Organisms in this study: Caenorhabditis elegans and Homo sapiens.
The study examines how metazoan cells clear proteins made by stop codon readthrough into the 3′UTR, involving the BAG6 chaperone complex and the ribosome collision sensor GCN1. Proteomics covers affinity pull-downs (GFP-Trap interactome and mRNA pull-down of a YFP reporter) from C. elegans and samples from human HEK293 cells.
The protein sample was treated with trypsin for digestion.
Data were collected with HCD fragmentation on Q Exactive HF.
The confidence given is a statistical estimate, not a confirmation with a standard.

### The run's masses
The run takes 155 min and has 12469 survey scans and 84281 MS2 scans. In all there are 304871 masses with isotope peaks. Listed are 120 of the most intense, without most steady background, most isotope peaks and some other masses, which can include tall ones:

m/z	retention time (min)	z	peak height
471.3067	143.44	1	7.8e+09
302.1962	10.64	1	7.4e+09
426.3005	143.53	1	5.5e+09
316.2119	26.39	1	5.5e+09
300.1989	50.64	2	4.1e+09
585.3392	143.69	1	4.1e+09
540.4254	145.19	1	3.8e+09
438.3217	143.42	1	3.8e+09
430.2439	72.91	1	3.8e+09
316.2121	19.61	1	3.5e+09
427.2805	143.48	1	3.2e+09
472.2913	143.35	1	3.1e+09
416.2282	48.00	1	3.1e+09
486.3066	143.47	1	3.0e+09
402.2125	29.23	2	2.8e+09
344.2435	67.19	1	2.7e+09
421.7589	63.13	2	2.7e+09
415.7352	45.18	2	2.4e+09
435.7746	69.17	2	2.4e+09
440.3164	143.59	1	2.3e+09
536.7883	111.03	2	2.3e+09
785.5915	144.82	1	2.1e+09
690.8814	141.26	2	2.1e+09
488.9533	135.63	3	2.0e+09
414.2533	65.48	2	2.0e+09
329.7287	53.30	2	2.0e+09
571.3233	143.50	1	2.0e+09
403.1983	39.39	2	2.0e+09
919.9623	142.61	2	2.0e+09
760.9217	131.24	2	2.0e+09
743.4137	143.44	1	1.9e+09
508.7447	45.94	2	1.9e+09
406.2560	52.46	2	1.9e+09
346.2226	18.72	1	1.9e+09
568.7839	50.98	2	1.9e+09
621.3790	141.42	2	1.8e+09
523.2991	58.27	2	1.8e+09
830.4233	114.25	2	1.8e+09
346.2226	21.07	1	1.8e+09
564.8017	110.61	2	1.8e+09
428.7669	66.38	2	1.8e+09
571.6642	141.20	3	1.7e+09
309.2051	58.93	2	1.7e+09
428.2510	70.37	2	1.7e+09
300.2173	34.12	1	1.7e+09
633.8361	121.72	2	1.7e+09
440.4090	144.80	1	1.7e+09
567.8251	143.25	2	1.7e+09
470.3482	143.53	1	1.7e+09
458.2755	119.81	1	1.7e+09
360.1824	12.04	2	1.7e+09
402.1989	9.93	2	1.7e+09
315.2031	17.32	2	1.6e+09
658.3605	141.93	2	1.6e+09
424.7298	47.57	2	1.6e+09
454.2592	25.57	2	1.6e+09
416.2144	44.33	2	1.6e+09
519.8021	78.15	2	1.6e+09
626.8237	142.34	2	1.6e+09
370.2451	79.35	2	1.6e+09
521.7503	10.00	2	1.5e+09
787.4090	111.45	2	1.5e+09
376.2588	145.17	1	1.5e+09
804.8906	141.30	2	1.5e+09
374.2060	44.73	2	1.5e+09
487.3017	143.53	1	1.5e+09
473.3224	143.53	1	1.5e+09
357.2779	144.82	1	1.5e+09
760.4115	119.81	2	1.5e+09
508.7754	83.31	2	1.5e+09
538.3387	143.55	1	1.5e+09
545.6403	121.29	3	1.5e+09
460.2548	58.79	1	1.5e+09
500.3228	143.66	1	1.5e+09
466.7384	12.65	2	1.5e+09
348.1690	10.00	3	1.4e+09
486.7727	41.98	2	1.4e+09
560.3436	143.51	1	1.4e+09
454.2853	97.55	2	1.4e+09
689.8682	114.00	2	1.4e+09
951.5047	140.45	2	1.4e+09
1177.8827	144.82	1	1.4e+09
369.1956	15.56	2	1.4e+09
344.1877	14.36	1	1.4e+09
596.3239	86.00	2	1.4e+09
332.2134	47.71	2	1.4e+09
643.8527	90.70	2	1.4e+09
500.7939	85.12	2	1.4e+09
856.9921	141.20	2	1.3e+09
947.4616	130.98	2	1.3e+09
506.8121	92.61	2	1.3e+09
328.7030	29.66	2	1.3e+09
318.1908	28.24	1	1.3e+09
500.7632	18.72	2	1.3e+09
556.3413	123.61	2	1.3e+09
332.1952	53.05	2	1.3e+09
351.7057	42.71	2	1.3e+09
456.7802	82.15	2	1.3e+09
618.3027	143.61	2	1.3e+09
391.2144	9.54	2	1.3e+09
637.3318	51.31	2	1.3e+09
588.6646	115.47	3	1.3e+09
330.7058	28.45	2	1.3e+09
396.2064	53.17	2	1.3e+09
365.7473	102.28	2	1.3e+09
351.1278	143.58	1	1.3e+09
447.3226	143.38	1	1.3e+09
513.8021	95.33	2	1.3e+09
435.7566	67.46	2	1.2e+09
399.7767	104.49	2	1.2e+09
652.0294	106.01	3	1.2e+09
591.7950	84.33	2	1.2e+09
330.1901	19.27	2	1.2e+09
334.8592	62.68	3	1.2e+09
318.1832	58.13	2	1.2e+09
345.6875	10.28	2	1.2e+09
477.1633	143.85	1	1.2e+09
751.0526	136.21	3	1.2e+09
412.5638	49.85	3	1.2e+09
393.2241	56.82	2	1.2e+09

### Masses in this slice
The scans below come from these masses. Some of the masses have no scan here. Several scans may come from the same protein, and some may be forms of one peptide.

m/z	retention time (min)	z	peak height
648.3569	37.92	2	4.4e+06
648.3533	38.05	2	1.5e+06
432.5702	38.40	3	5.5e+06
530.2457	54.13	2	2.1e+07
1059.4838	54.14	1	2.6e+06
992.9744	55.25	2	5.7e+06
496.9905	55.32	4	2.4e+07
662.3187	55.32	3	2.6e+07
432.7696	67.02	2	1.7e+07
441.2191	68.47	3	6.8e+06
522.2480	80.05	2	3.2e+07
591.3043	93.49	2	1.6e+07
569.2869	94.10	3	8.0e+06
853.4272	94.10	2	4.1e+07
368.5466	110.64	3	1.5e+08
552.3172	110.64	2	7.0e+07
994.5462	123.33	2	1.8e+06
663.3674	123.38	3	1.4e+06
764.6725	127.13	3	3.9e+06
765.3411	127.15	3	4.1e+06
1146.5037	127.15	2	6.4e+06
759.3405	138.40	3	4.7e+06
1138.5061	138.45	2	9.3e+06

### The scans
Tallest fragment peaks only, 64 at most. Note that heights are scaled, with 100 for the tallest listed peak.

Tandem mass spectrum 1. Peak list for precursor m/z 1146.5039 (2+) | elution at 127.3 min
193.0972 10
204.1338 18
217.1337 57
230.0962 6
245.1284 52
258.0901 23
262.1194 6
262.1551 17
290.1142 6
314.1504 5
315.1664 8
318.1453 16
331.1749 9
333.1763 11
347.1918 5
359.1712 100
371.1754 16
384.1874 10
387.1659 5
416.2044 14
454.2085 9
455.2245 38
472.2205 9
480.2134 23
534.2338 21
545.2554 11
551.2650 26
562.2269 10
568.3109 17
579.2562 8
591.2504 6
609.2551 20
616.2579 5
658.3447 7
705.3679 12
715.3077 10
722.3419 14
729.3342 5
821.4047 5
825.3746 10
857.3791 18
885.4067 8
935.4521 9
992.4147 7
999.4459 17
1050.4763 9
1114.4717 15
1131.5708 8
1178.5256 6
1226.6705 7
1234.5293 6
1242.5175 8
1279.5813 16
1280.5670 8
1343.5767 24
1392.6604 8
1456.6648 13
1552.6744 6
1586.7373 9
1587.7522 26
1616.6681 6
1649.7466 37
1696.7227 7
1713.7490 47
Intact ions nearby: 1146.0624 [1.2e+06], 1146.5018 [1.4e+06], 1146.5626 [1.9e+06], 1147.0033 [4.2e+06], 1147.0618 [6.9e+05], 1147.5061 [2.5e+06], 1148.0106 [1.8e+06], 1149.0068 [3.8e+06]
Matches:
1) GYPFNPC(+57.02)LTQDNYLEM(+15.99)EGK (prob. 99%)
Protein: arginine kinase (CELE_W10C8.5, O45011)
Explained peaks:
359.1712: internal PFN
1713.7490: y14
1649.7466: y14-CH4SO
551.2650: a5
1343.5767: y11
480.2134: y4
609.2551: y5
857.3791: y14(2+)
204.1338: y2
999.4459: y8
1279.5813: y11-CH4SO
371.1754: internal PC(+57.02)L
318.1453: b3
1114.4717: y9
722.3419: y6
1456.6648: y12
333.1763: y3
545.2554: y5-CH4SO
715.3077: internal PC(+57.02)LTQD
193.0972: a2
562.2269: b5-NH3
825.3746: y14-CH4SO(2+)
935.4521: y8-CH4SO
1050.4763: b9
472.2205: internal PC(+57.02)LT
315.1664: y3-H2O
885.4067: y7
1392.6604: y12-CH4SO
1242.5175: y10
579.2562: b5
658.3447: y6-CH4SO
1696.7227: y14-NH3
591.2504: y5-H2O
1178.5256: b10
821.4047: y7-CH4SO
616.2579: internal PFNPC(+57.02)
729.3342: internal PFNPC(+57.02)L

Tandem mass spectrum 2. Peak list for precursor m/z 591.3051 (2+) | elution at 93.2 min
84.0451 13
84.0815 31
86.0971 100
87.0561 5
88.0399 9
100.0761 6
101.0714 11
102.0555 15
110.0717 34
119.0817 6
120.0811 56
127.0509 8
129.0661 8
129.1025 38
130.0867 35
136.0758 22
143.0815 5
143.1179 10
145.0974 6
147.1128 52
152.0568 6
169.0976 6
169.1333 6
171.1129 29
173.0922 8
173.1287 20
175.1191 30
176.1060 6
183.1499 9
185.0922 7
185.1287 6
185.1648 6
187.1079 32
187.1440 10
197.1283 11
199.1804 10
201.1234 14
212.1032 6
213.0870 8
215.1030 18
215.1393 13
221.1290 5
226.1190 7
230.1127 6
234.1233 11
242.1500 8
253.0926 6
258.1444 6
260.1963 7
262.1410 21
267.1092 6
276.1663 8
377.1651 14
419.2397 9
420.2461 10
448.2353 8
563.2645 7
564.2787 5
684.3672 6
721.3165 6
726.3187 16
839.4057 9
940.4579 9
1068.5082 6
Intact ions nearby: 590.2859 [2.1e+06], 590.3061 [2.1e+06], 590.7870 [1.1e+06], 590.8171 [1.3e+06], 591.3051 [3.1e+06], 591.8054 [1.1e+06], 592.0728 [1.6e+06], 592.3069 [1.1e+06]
Matches:
1) LGATLYDC(+57.02)IR (prob. 99%)
Protein: arginine kinase (CELE_W10C8.5, O45011)
Explained peaks:
86.0971: L/I immonium
175.1191: y1
171.1129: b2
136.0758: Y immonium
726.3187: y5
143.1179: a2
839.4057: y6
940.4579: y7
88.0399: D immonium
242.1500: b3
448.2353: y3
563.2645: y4
212.1032: internal GAT-H2O
230.1127: internal GAT
1068.5082: y9

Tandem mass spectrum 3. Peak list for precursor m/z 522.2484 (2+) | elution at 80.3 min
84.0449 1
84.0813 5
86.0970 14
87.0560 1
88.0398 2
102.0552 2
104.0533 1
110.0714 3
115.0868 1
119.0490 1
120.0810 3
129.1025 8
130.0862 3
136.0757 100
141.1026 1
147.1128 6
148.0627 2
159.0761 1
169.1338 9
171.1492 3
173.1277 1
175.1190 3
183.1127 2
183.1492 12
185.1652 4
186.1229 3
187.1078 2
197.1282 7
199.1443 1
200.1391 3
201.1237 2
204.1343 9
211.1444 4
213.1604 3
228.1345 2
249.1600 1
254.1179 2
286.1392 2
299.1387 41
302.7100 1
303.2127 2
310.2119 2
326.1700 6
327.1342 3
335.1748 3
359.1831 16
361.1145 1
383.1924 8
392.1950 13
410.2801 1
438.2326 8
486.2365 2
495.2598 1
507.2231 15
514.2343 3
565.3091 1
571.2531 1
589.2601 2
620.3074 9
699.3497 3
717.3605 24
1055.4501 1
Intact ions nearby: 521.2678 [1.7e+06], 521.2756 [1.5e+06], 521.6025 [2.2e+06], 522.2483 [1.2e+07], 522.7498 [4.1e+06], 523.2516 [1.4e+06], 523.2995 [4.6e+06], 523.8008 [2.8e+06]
Matches:
1) YYPLDGMGK (prob. 99%)
Protein: arginine kinase (CELE_W10C8.5, O45011)
Explained peaks:
136.0757: Y immonium
299.1387: a2
717.3605: y7
359.1831: y7(2+)
507.2231: y5
86.0970: L/I immonium
392.1950: y4
183.1492: internal PL-CO
620.3074: y6
204.1343: y2
129.1025: y1-H2O
383.1924: internal PLDG
326.1700: internal PLD
147.1128: y1
84.0813: K-NH3 immonium
211.1444: internal PL
130.0862: y1-NH3
335.1748: y3
186.1229: y2-H2O
699.3497: y7-H2O
514.2343: internal PLDGM
327.1342: b2
88.0398: D immonium
254.1179: y5(2+)
286.1392: internal LDG
187.1078: y2-NH3
104.0533: M immonium
571.2531: internal PLDGMG

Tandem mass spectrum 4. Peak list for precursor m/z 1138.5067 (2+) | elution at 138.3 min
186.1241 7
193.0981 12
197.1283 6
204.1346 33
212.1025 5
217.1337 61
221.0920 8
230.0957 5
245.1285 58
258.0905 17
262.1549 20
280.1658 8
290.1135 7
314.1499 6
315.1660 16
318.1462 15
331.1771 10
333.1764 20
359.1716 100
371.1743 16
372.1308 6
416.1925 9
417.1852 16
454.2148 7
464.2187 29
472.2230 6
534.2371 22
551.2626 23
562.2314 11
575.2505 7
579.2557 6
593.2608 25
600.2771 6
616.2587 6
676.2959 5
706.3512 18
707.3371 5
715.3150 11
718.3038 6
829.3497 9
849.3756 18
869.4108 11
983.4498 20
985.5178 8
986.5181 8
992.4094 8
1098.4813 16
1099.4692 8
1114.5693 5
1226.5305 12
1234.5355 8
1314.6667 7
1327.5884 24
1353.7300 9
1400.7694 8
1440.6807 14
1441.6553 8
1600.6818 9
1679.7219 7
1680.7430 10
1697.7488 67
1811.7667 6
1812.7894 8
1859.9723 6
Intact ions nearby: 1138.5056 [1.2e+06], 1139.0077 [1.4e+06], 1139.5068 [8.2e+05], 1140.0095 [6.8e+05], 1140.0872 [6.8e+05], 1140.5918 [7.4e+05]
Compared with scan 1, the neutral mass is about 15.99 Da lighter. The peaks in common include that scan's b3, b5, y2 and y3. Moved by the same mass: that scan's y4 to 464.2187, y5 to 593.2608, y6 to 706.3512, y7 to 869.4108, y8 to 983.4498.
Matches:
1) GYPFNPC(+57.02)LTQDNYLEMEGK (prob. 99%)
Protein: arginine kinase (CELE_W10C8.5, O45011)
Explained peaks:
359.1716: internal PFN
1697.7488: y14
217.1337: internal PF-CO
245.1285: internal PF
204.1346: y2
464.2187: y4
593.2608: y5
1327.5884: y11
551.2626: a5
983.4498: y8
333.1764: y3
706.3512: y6
849.3756: y14(2+)
258.0905: internal PC(+57.02)
315.1660: y3-H2O
1098.4813: y9
371.1743: internal PC(+57.02)L
318.1462: b3
1440.6807: y12
193.0981: a2
1226.5305: y10
562.2314: b5-NH3
869.4108: y7
1680.7430: y14-NH3
1600.6818: y13
1812.7894: b15
221.0920: b2
186.1241: y2-H2O
1679.7219: y14-H2O
575.2505: y5-H2O
579.2557: b5
616.2587: internal PFNPC(+57.02)
472.2230: internal PC(+57.02)LT
1811.7667: y15
600.2771: internal PC(+57.02)LTQ
372.1308: internal NPC(+57.02)
676.2959: b6
212.1025: internal NP
230.0957: internal PC(+57.02)-CO

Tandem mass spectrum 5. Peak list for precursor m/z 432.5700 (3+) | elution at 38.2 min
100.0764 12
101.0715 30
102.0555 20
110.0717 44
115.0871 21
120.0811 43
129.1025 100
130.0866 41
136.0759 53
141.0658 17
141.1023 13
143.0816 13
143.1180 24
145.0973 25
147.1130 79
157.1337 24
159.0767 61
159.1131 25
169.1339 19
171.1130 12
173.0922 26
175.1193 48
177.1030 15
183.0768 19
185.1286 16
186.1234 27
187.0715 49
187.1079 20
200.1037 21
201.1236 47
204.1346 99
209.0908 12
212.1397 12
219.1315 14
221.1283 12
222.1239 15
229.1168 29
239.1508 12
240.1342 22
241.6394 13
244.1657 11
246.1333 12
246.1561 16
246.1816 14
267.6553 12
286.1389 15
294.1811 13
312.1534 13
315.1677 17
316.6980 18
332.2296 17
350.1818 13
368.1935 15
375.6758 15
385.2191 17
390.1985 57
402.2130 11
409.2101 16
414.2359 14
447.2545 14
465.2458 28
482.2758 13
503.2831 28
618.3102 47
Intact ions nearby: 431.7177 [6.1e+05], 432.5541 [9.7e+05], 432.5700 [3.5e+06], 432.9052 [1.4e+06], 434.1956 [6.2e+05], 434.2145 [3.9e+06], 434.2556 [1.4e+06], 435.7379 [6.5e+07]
Matches:
1) QKQPPVDLGEGK (prob. 99%)
Protein: arginine kinase (CELE_W10C8.5, O45011)
Explained peaks:
129.1025: y1-H2O
204.1346: y2
147.1130: y1
390.1985: y4
618.3102: y6
120.0811: b2-H2O(2+)
130.0866: y1-NH3
101.0715: a1
465.2458: b4-NH3
503.2831: y5
186.1234: y2-H2O
240.1342: b2-NH3
187.1079: y2-NH3
102.0555: E immonium
385.2191: b3
315.1677: y3-H2O
409.2101: internal PPVD
368.1935: b3-NH3
286.1389: internal DLG
241.6394: b4(2+)
482.2758: b4
294.1811: internal PPV
312.1534: internal PVD
239.1508: b2-H2O

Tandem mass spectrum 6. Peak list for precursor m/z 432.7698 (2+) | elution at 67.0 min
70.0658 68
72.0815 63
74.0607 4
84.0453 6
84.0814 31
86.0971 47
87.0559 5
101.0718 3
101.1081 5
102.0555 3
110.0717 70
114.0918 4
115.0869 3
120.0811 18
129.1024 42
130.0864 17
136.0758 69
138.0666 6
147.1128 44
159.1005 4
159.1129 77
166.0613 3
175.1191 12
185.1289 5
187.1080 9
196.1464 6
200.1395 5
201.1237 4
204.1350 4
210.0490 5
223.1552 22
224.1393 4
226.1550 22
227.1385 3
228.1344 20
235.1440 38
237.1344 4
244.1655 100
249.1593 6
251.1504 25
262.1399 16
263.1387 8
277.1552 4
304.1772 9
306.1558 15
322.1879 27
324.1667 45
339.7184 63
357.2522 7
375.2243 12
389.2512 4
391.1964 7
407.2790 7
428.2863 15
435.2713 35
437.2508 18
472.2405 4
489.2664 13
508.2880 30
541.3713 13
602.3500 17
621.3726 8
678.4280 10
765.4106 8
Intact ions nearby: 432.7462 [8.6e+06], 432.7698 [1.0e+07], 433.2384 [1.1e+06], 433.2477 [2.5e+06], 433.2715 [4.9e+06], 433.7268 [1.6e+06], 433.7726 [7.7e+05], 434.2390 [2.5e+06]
Matches:
1) SVHIALPK (prob. 99%)
Protein: arginine kinase (CELE_W10C8.5, O45011)
Explained peaks:
244.1655: y2
159.1129: a2
110.0717: H immonium
70.0658: P immonium
72.0815: V immonium
339.7184: y6(2+)
86.0971: L/I immonium
324.1667: b3
147.1128: y1
129.1024: y1-H2O
435.2713: internal HIAL
84.0814: K-NH3 immonium
508.2880: b5
322.1879: internal HIA
251.1504: internal HI
223.1552: internal HI-CO
226.1550: y2-H2O
437.2508: b4
130.0864: y1-NH3
306.1558: b3-H2O
428.2863: y4
541.3713: y5
678.4280: y6
187.1080: b2
621.3726: b6
357.2522: y3
185.1289: internal IA
101.1081: K immonium
389.2512: y7(2+)
237.1344: internal VH
227.1385: y2-NH3

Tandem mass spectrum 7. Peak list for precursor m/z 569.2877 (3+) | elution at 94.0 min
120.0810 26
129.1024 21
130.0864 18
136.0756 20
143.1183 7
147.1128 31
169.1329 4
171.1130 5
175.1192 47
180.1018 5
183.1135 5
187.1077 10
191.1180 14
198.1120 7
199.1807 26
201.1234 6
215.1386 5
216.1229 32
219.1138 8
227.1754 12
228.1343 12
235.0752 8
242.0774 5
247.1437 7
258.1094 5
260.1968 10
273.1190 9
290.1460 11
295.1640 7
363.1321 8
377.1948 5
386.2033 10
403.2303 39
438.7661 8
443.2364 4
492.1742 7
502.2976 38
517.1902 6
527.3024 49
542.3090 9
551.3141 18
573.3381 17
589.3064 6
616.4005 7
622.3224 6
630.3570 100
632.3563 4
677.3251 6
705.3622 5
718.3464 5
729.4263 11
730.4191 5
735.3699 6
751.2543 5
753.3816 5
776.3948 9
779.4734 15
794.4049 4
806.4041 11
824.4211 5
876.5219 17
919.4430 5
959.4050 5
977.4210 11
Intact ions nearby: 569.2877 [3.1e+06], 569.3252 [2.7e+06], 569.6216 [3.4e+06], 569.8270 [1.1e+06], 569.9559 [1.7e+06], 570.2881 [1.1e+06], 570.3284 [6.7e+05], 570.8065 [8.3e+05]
Matches:
1) IISM(+15.99)QEGSDVGAVLDR (prob. 99%)
Protein: arginine kinase (CELE_W10C8.5, O45011)
Explained peaks:
630.3570: y6
175.1192: y1
403.2303: y3
502.2976: y4
199.1807: a2
573.3381: y5
228.1343: internal VGA
227.1754: b2
290.1460: y2
977.4210: b9
729.4263: y7
386.2033: y3-NH3
273.1190: y2-NH3
363.1321: internal SM(+15.99)Q
235.0752: internal SM(+15.99)
492.1742: internal SM(+15.99)QE
143.1183: internal AV-CO
201.1234: internal IS
589.3064: b5
718.3464: b6
258.1094: internal QE
183.1135: internal IS-H2O
171.1130: internal AV
443.2364: b4-H2O

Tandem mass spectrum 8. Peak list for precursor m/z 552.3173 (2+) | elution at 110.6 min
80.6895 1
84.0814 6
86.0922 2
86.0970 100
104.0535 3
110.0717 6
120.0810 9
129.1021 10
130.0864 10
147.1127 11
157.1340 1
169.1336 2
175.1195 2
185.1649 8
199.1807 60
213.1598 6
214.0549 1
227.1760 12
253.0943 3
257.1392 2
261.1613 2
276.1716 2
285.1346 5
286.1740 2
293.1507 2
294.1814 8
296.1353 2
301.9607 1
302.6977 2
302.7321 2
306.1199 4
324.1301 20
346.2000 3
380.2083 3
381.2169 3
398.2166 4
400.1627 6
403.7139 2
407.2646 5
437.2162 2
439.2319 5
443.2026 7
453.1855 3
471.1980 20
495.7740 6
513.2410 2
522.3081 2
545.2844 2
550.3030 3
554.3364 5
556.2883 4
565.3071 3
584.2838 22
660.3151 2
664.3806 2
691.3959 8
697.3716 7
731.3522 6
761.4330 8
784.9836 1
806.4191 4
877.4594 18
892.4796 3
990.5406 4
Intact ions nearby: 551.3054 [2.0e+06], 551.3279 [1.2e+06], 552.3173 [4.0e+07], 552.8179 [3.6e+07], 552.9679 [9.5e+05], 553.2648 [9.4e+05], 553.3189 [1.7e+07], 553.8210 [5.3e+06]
Matches:
1) LIADHFLFK (prob. 99%)
Protein: arginine kinase (CELE_W10C8.5, O45011)
Explained peaks:
86.0970: L/I immonium
199.1807: a2
324.1301: internal ADH
471.1980: internal ADHF
877.4594: y7
227.1760: b2
147.1127: y1
129.1021: y1-H2O
130.0864: y1-NH3
120.0810: F immonium
691.3959: y5
294.1814: y2
697.3716: b6
110.0717: H immonium
84.0814: K-NH3 immonium
495.7740: y8(2+)
400.1627: internal DHF
554.3364: y4
407.2646: y3
285.1346: internal HF
439.2319: y7(2+)
398.2166: internal HFL
806.4191: y6
990.5406: y8
346.2000: y5(2+)
253.0943: internal DH
550.3030: b5
257.1392: internal HF-CO
261.1613: internal FL
437.2162: internal IADH
545.2844: internal HFLF
403.7139: y6(2+)
276.1716: y2-H2O

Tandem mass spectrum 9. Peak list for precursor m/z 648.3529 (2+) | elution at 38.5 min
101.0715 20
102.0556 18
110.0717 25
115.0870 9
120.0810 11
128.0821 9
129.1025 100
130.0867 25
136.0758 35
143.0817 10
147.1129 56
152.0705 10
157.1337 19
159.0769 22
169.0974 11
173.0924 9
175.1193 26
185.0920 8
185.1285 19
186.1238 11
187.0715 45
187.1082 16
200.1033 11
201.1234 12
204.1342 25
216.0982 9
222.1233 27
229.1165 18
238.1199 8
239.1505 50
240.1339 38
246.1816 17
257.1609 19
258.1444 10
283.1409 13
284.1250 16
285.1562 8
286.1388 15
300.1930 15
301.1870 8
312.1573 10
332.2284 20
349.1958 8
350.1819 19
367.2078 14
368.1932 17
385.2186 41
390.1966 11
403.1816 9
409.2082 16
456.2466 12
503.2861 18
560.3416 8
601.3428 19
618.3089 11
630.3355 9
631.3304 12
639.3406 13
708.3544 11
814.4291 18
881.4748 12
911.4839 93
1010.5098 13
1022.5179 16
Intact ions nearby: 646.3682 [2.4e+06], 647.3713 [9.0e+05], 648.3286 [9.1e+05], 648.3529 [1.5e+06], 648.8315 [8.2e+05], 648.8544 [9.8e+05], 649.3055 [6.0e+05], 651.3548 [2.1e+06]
The same neutral mass as scan 5, at another charge and at about the same time. The peaks in common include that scan's b3, y1, y2, y4, y5 and y6.
Matches:
1) QKQPPVDLGEGK (prob. 99%)
Protein: arginine kinase (CELE_W10C8.5, O45011)
Explained peaks:
129.1025: y1-H2O
911.4839: y9
147.1129: y1
239.1505: b2-H2O
187.0715: internal GE
385.2186: b3
240.1339: b2-NH3
204.1342: y2
130.0867: y1-NH3
159.0769: internal GE-CO
101.0715: a1
257.1609: b2
814.4291: y8
503.2861: y5
102.0556: E immonium
229.1165: internal DL
368.1932: b3-NH3
187.1082: y2-NH3
409.2082: internal PPVD
1022.5179: y10-NH3
286.1388: internal DLG
367.2078: b3-H2O
639.3406: parent-H2O(2+)
456.2466: y9(2+)
201.1234: internal DL-CO
186.1238: y2-H2O
390.1966: y4
618.3089: y6
312.1573: internal PVD

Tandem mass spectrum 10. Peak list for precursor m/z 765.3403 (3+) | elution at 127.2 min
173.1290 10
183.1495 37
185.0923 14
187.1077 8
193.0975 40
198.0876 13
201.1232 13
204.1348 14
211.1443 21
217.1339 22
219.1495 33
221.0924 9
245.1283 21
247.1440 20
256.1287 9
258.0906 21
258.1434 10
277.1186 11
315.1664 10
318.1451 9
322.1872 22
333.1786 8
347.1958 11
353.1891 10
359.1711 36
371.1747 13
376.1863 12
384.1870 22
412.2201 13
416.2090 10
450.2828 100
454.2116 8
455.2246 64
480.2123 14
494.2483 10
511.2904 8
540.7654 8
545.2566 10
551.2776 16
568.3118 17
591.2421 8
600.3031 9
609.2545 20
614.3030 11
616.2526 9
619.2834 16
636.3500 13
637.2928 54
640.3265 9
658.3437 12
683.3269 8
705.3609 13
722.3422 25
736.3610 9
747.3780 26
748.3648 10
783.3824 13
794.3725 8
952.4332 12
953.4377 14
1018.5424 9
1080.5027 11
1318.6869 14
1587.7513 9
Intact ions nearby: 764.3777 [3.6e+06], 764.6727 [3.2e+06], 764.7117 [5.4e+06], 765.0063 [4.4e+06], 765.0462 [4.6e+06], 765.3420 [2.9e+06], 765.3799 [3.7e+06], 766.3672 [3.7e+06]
Matches:
1) GYPFNPC(+57.02)LTQDNYLEM(+15.99)EGK picked at isotope +2 (prob. 90%)
Protein: arginine kinase (CELE_W10C8.5, O45011)
Explained peaks:
193.0975: a2
722.3422: y6
609.2545: y5
204.1348: y2
480.2123: y4
658.3437: y6-CH4SO
315.1664: y3-H2O
545.2566: y5-CH4SO
318.1451: b3
221.0924: b2
187.1077: y2-NH3
591.2421: y5-H2O
333.1786: y3

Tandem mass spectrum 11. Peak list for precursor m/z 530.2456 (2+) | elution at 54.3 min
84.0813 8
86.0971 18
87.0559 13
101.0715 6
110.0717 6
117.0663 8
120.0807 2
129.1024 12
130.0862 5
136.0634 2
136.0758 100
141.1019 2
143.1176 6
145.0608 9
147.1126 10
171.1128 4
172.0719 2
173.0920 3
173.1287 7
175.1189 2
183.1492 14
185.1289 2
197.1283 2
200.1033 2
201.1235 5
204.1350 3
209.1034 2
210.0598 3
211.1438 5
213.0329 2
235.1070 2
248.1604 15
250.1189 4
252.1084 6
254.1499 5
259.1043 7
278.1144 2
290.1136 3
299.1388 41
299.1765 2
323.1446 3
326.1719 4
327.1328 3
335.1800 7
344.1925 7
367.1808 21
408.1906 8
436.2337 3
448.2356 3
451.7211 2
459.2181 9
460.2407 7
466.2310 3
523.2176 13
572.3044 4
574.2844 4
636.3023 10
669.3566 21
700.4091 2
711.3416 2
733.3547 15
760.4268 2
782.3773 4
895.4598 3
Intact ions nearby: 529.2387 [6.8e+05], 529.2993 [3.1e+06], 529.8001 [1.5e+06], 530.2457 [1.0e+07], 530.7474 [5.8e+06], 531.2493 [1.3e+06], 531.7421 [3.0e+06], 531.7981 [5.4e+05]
Compared with scan 3, the neutral mass is about 15.99 Da heavier. Recurring here: scan 3's b2, y1 and y2. Moved by the same mass, divided by the ion's charge: that scan's y4 to 408.1906, y5 to 523.2176, y6 to 636.3023, y7 to 733.3547, y7(2+) to 367.1808.
Matches:
1) YYPLDGM(+15.99)GK (prob. 99%)
Protein: arginine kinase (CELE_W10C8.5, O45011)
Explained peaks:
136.0758: Y immonium
299.1388: a2
367.1808: y7(2+)
669.3566: y7-CH4SO
86.0971: L/I immonium
733.3547: y7
183.1492: internal PL-CO
523.2176: y5
129.1024: y1-H2O
636.3023: y6
147.1126: y1
459.2181: y5-CH4SO
84.0813: K-NH3 immonium
408.1906: y4
344.1925: y4-CH4SO
335.1800: y7-CH4SO(2+)
130.0862: y1-NH3
211.1438: internal PL
572.3044: y6-CH4SO
326.1719: internal PLD
204.1350: y2
327.1328: b2

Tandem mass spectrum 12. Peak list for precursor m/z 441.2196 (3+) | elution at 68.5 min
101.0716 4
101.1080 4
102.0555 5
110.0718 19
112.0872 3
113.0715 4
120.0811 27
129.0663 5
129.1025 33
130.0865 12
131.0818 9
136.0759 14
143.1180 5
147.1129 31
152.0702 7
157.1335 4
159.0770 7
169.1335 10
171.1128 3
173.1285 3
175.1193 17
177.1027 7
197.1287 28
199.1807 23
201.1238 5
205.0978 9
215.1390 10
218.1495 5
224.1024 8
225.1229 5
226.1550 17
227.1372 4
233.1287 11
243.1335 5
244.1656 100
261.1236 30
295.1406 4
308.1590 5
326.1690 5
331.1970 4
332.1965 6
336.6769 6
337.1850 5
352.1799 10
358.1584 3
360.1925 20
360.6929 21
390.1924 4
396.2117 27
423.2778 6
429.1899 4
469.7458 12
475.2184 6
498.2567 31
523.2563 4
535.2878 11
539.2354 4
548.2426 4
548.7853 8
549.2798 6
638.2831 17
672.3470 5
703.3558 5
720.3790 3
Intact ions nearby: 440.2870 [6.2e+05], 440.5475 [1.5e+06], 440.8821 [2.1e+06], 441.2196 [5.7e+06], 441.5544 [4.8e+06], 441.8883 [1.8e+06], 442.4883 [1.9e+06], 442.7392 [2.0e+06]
Matches: no reliable match

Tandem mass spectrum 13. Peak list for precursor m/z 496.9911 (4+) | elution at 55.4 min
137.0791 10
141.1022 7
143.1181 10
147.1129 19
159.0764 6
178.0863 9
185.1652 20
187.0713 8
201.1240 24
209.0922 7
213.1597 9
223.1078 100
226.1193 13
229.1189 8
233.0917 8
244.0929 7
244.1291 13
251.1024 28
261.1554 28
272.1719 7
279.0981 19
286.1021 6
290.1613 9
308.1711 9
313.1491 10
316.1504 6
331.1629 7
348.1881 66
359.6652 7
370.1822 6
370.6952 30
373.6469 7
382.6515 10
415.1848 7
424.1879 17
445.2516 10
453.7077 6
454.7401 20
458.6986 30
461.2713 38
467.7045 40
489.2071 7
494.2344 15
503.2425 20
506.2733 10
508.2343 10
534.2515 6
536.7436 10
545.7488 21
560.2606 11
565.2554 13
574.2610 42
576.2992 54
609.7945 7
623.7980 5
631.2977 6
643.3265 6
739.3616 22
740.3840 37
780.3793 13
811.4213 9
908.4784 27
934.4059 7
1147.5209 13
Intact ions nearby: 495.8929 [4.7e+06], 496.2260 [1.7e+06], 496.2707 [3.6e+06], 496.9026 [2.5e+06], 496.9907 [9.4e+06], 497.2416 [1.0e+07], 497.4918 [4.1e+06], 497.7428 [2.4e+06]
Matches:
1) GIHGEHSESVGGVYDISNK (prob. 99%)
Protein: arginine kinase (CELE_W10C8.5, O45011)
Explained peaks:
348.1881: y3
576.2992: y5
574.2610: b12(2+)
467.7045: b9(2+)
461.2713: y4
458.6986: b9-H2O(2+)
261.1554: y2
201.1240: internal IS
739.3616: y6
545.7488: b11(2+)
147.1129: y1
279.0981: internal YD
424.1879: b8(2+)
494.2344: b5
1147.5209: b12
565.2554: b12-H2O(2+)
244.1291: y2-NH3
536.7436: b11-H2O(2+)
143.1181: a2
508.2343: b10-H2O(2+)
308.1711: b3
290.1613: b3-H2O
229.1189: internal DI
187.0713: internal GE
331.1629: y3-NH3
934.4059: b9
359.6652: b7(2+)
415.1848: b8-H2O(2+)
316.1504: b6(2+)
370.1822: y6(2+)
159.0764: internal GE-CO
631.2977: b6
623.7980: b13(2+)
Looks chimeric with: SYADGSPAPHSFPR, 3+, precursor 496.90. Ions: b2 251.1024, y2 272.1719, y4 506.2733, y5 643.3265, y6 740.3840, y7 811.4213, y8 908.4784

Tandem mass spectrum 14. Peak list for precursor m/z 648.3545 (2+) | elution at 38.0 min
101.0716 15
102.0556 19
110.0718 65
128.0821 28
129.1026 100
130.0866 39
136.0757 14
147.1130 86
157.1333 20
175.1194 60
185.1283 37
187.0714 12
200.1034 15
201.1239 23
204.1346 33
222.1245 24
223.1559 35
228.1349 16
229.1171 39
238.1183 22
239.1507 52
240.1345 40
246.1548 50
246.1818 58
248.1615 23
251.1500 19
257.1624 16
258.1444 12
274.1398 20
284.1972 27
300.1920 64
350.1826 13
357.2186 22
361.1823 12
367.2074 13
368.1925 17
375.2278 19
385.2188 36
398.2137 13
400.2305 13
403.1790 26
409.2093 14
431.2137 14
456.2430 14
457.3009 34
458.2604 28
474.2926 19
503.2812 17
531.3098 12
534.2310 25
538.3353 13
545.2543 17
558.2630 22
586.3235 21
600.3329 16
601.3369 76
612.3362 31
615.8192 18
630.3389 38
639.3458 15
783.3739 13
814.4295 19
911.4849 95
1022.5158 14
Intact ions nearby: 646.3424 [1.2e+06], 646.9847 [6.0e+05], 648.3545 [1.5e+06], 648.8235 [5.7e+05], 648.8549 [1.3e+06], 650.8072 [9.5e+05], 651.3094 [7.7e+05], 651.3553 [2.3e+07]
Same precursor as scan 9 and at about the same time. Recurring here: scan 9's b2, b3, y1, y2, y5, y8, y9 and y9(2+).
Matches:
1) QKQPPVDLGEGK (prob. 99%)
Protein: arginine kinase (CELE_W10C8.5, O45011)
Explained peaks:
129.1026: y1-H2O
911.4849: y9
147.1130: y1
239.1507: b2-H2O
240.1345: b2-NH3
130.0866: y1-NH3
385.2188: b3
204.1346: y2
814.4295: y8
102.0556: E immonium
503.2812: y5
368.1925: b3-NH3
257.1624: b2
639.3458: parent-H2O(2+)
101.0716: a1
456.2430: y9(2+)
409.2093: internal PPVD
1022.5158: y10-NH3
350.1826: y7-H2O(2+)
367.2074: b3-H2O

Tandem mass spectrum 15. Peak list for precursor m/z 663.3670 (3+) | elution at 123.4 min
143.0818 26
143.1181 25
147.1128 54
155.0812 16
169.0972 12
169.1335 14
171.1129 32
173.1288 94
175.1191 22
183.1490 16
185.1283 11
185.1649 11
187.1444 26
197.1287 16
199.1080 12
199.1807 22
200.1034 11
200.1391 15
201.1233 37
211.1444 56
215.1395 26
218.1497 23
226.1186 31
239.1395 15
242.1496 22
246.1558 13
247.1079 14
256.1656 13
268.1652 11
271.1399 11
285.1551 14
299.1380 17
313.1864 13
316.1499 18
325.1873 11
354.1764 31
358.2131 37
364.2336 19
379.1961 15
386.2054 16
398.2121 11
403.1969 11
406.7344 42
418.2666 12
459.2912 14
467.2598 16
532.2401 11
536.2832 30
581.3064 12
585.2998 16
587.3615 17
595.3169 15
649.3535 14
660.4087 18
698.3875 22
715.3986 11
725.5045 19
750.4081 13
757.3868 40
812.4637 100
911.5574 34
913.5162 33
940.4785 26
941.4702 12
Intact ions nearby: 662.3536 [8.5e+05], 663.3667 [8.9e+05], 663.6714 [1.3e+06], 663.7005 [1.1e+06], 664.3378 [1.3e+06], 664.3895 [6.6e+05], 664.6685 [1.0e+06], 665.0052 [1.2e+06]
Matches:
1) AALGAGSAVYTLTPQQLQAK (prob. 99%)
Protein: arginine kinase (CELE_W10C8.5, O45011)
Explained peaks:
812.4637: y7
147.1128: y1
406.7344: y7(2+)
358.2131: y6(2+)
201.1233: y2-NH3
913.5162: y8
354.1764: internal PQQ
143.0818: b2
218.1497: y2
698.3875: b9
242.1496: internal ALG
467.2598: internal PQQL
595.3169: internal PQQLQ
200.1391: y2-H2O
459.2912: y4
256.1656: b3
313.1864: b4
581.3064: b8-H2O
715.3986: y6

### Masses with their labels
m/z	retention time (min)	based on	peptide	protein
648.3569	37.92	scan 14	QKQPPVDLGEGK	arginine kinase (O45011)
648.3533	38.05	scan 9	QKQPPVDLGEGK	arginine kinase (O45011)
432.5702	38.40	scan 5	QKQPPVDLGEGK	arginine kinase (O45011)
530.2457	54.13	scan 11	YYPLDGM(+15.99)GK	arginine kinase (O45011)
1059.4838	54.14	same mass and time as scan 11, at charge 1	YYPLDGM(+15.99)GK	arginine kinase (O45011)
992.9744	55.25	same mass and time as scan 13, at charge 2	GIHGEHSESVGGVYDISNK	arginine kinase (O45011)
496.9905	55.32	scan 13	GIHGEHSESVGGVYDISNK	arginine kinase (O45011)
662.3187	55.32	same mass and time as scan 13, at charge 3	GIHGEHSESVGGVYDISNK	arginine kinase (O45011)
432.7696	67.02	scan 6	SVHIALPK	arginine kinase (O45011)
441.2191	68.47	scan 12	unlabelled	-
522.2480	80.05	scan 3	YYPLDGMGK	arginine kinase (O45011)
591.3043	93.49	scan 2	LGATLYDC(+57.02)IR	arginine kinase (O45011)
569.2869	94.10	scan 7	IISM(+15.99)QEGSDVGAVLDR	arginine kinase (O45011)
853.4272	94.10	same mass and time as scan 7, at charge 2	IISM(+15.99)QEGSDVGAVLDR	arginine kinase (O45011)
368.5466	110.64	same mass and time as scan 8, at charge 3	LIADHFLFK	arginine kinase (O45011)
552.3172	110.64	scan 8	LIADHFLFK	arginine kinase (O45011)
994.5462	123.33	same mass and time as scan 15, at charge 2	AALGAGSAVYTLTPQQLQAK	arginine kinase (O45011)
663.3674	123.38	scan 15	AALGAGSAVYTLTPQQLQAK	arginine kinase (O45011)
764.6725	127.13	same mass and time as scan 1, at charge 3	GYPFNPC(+57.02)LTQDNYLEM(+15.99)EGK	arginine kinase (O45011)
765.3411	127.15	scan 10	GYPFNPC(+57.02)LTQDNYLEM(+15.99)EGK picked at isotope +2	arginine kinase (O45011)
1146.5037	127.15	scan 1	GYPFNPC(+57.02)LTQDNYLEM(+15.99)EGK	arginine kinase (O45011)
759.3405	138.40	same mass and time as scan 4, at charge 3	GYPFNPC(+57.02)LTQDNYLEMEGK	arginine kinase (O45011)
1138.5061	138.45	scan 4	GYPFNPC(+57.02)LTQDNYLEMEGK	arginine kinase (O45011)

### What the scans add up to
- Scans 1, 2, 3, 4, 5, 6, 7, 8, 9, 10, 11, 13, 14 and 15: 9 peptides of arginine kinase (CELE_W10C8.5, O45011). These scans cover residues 19-38, 87-96, 137-148, 175-193, 210-218, 224-232, 273-288, 325-332 and 352-370 of its 399 residues.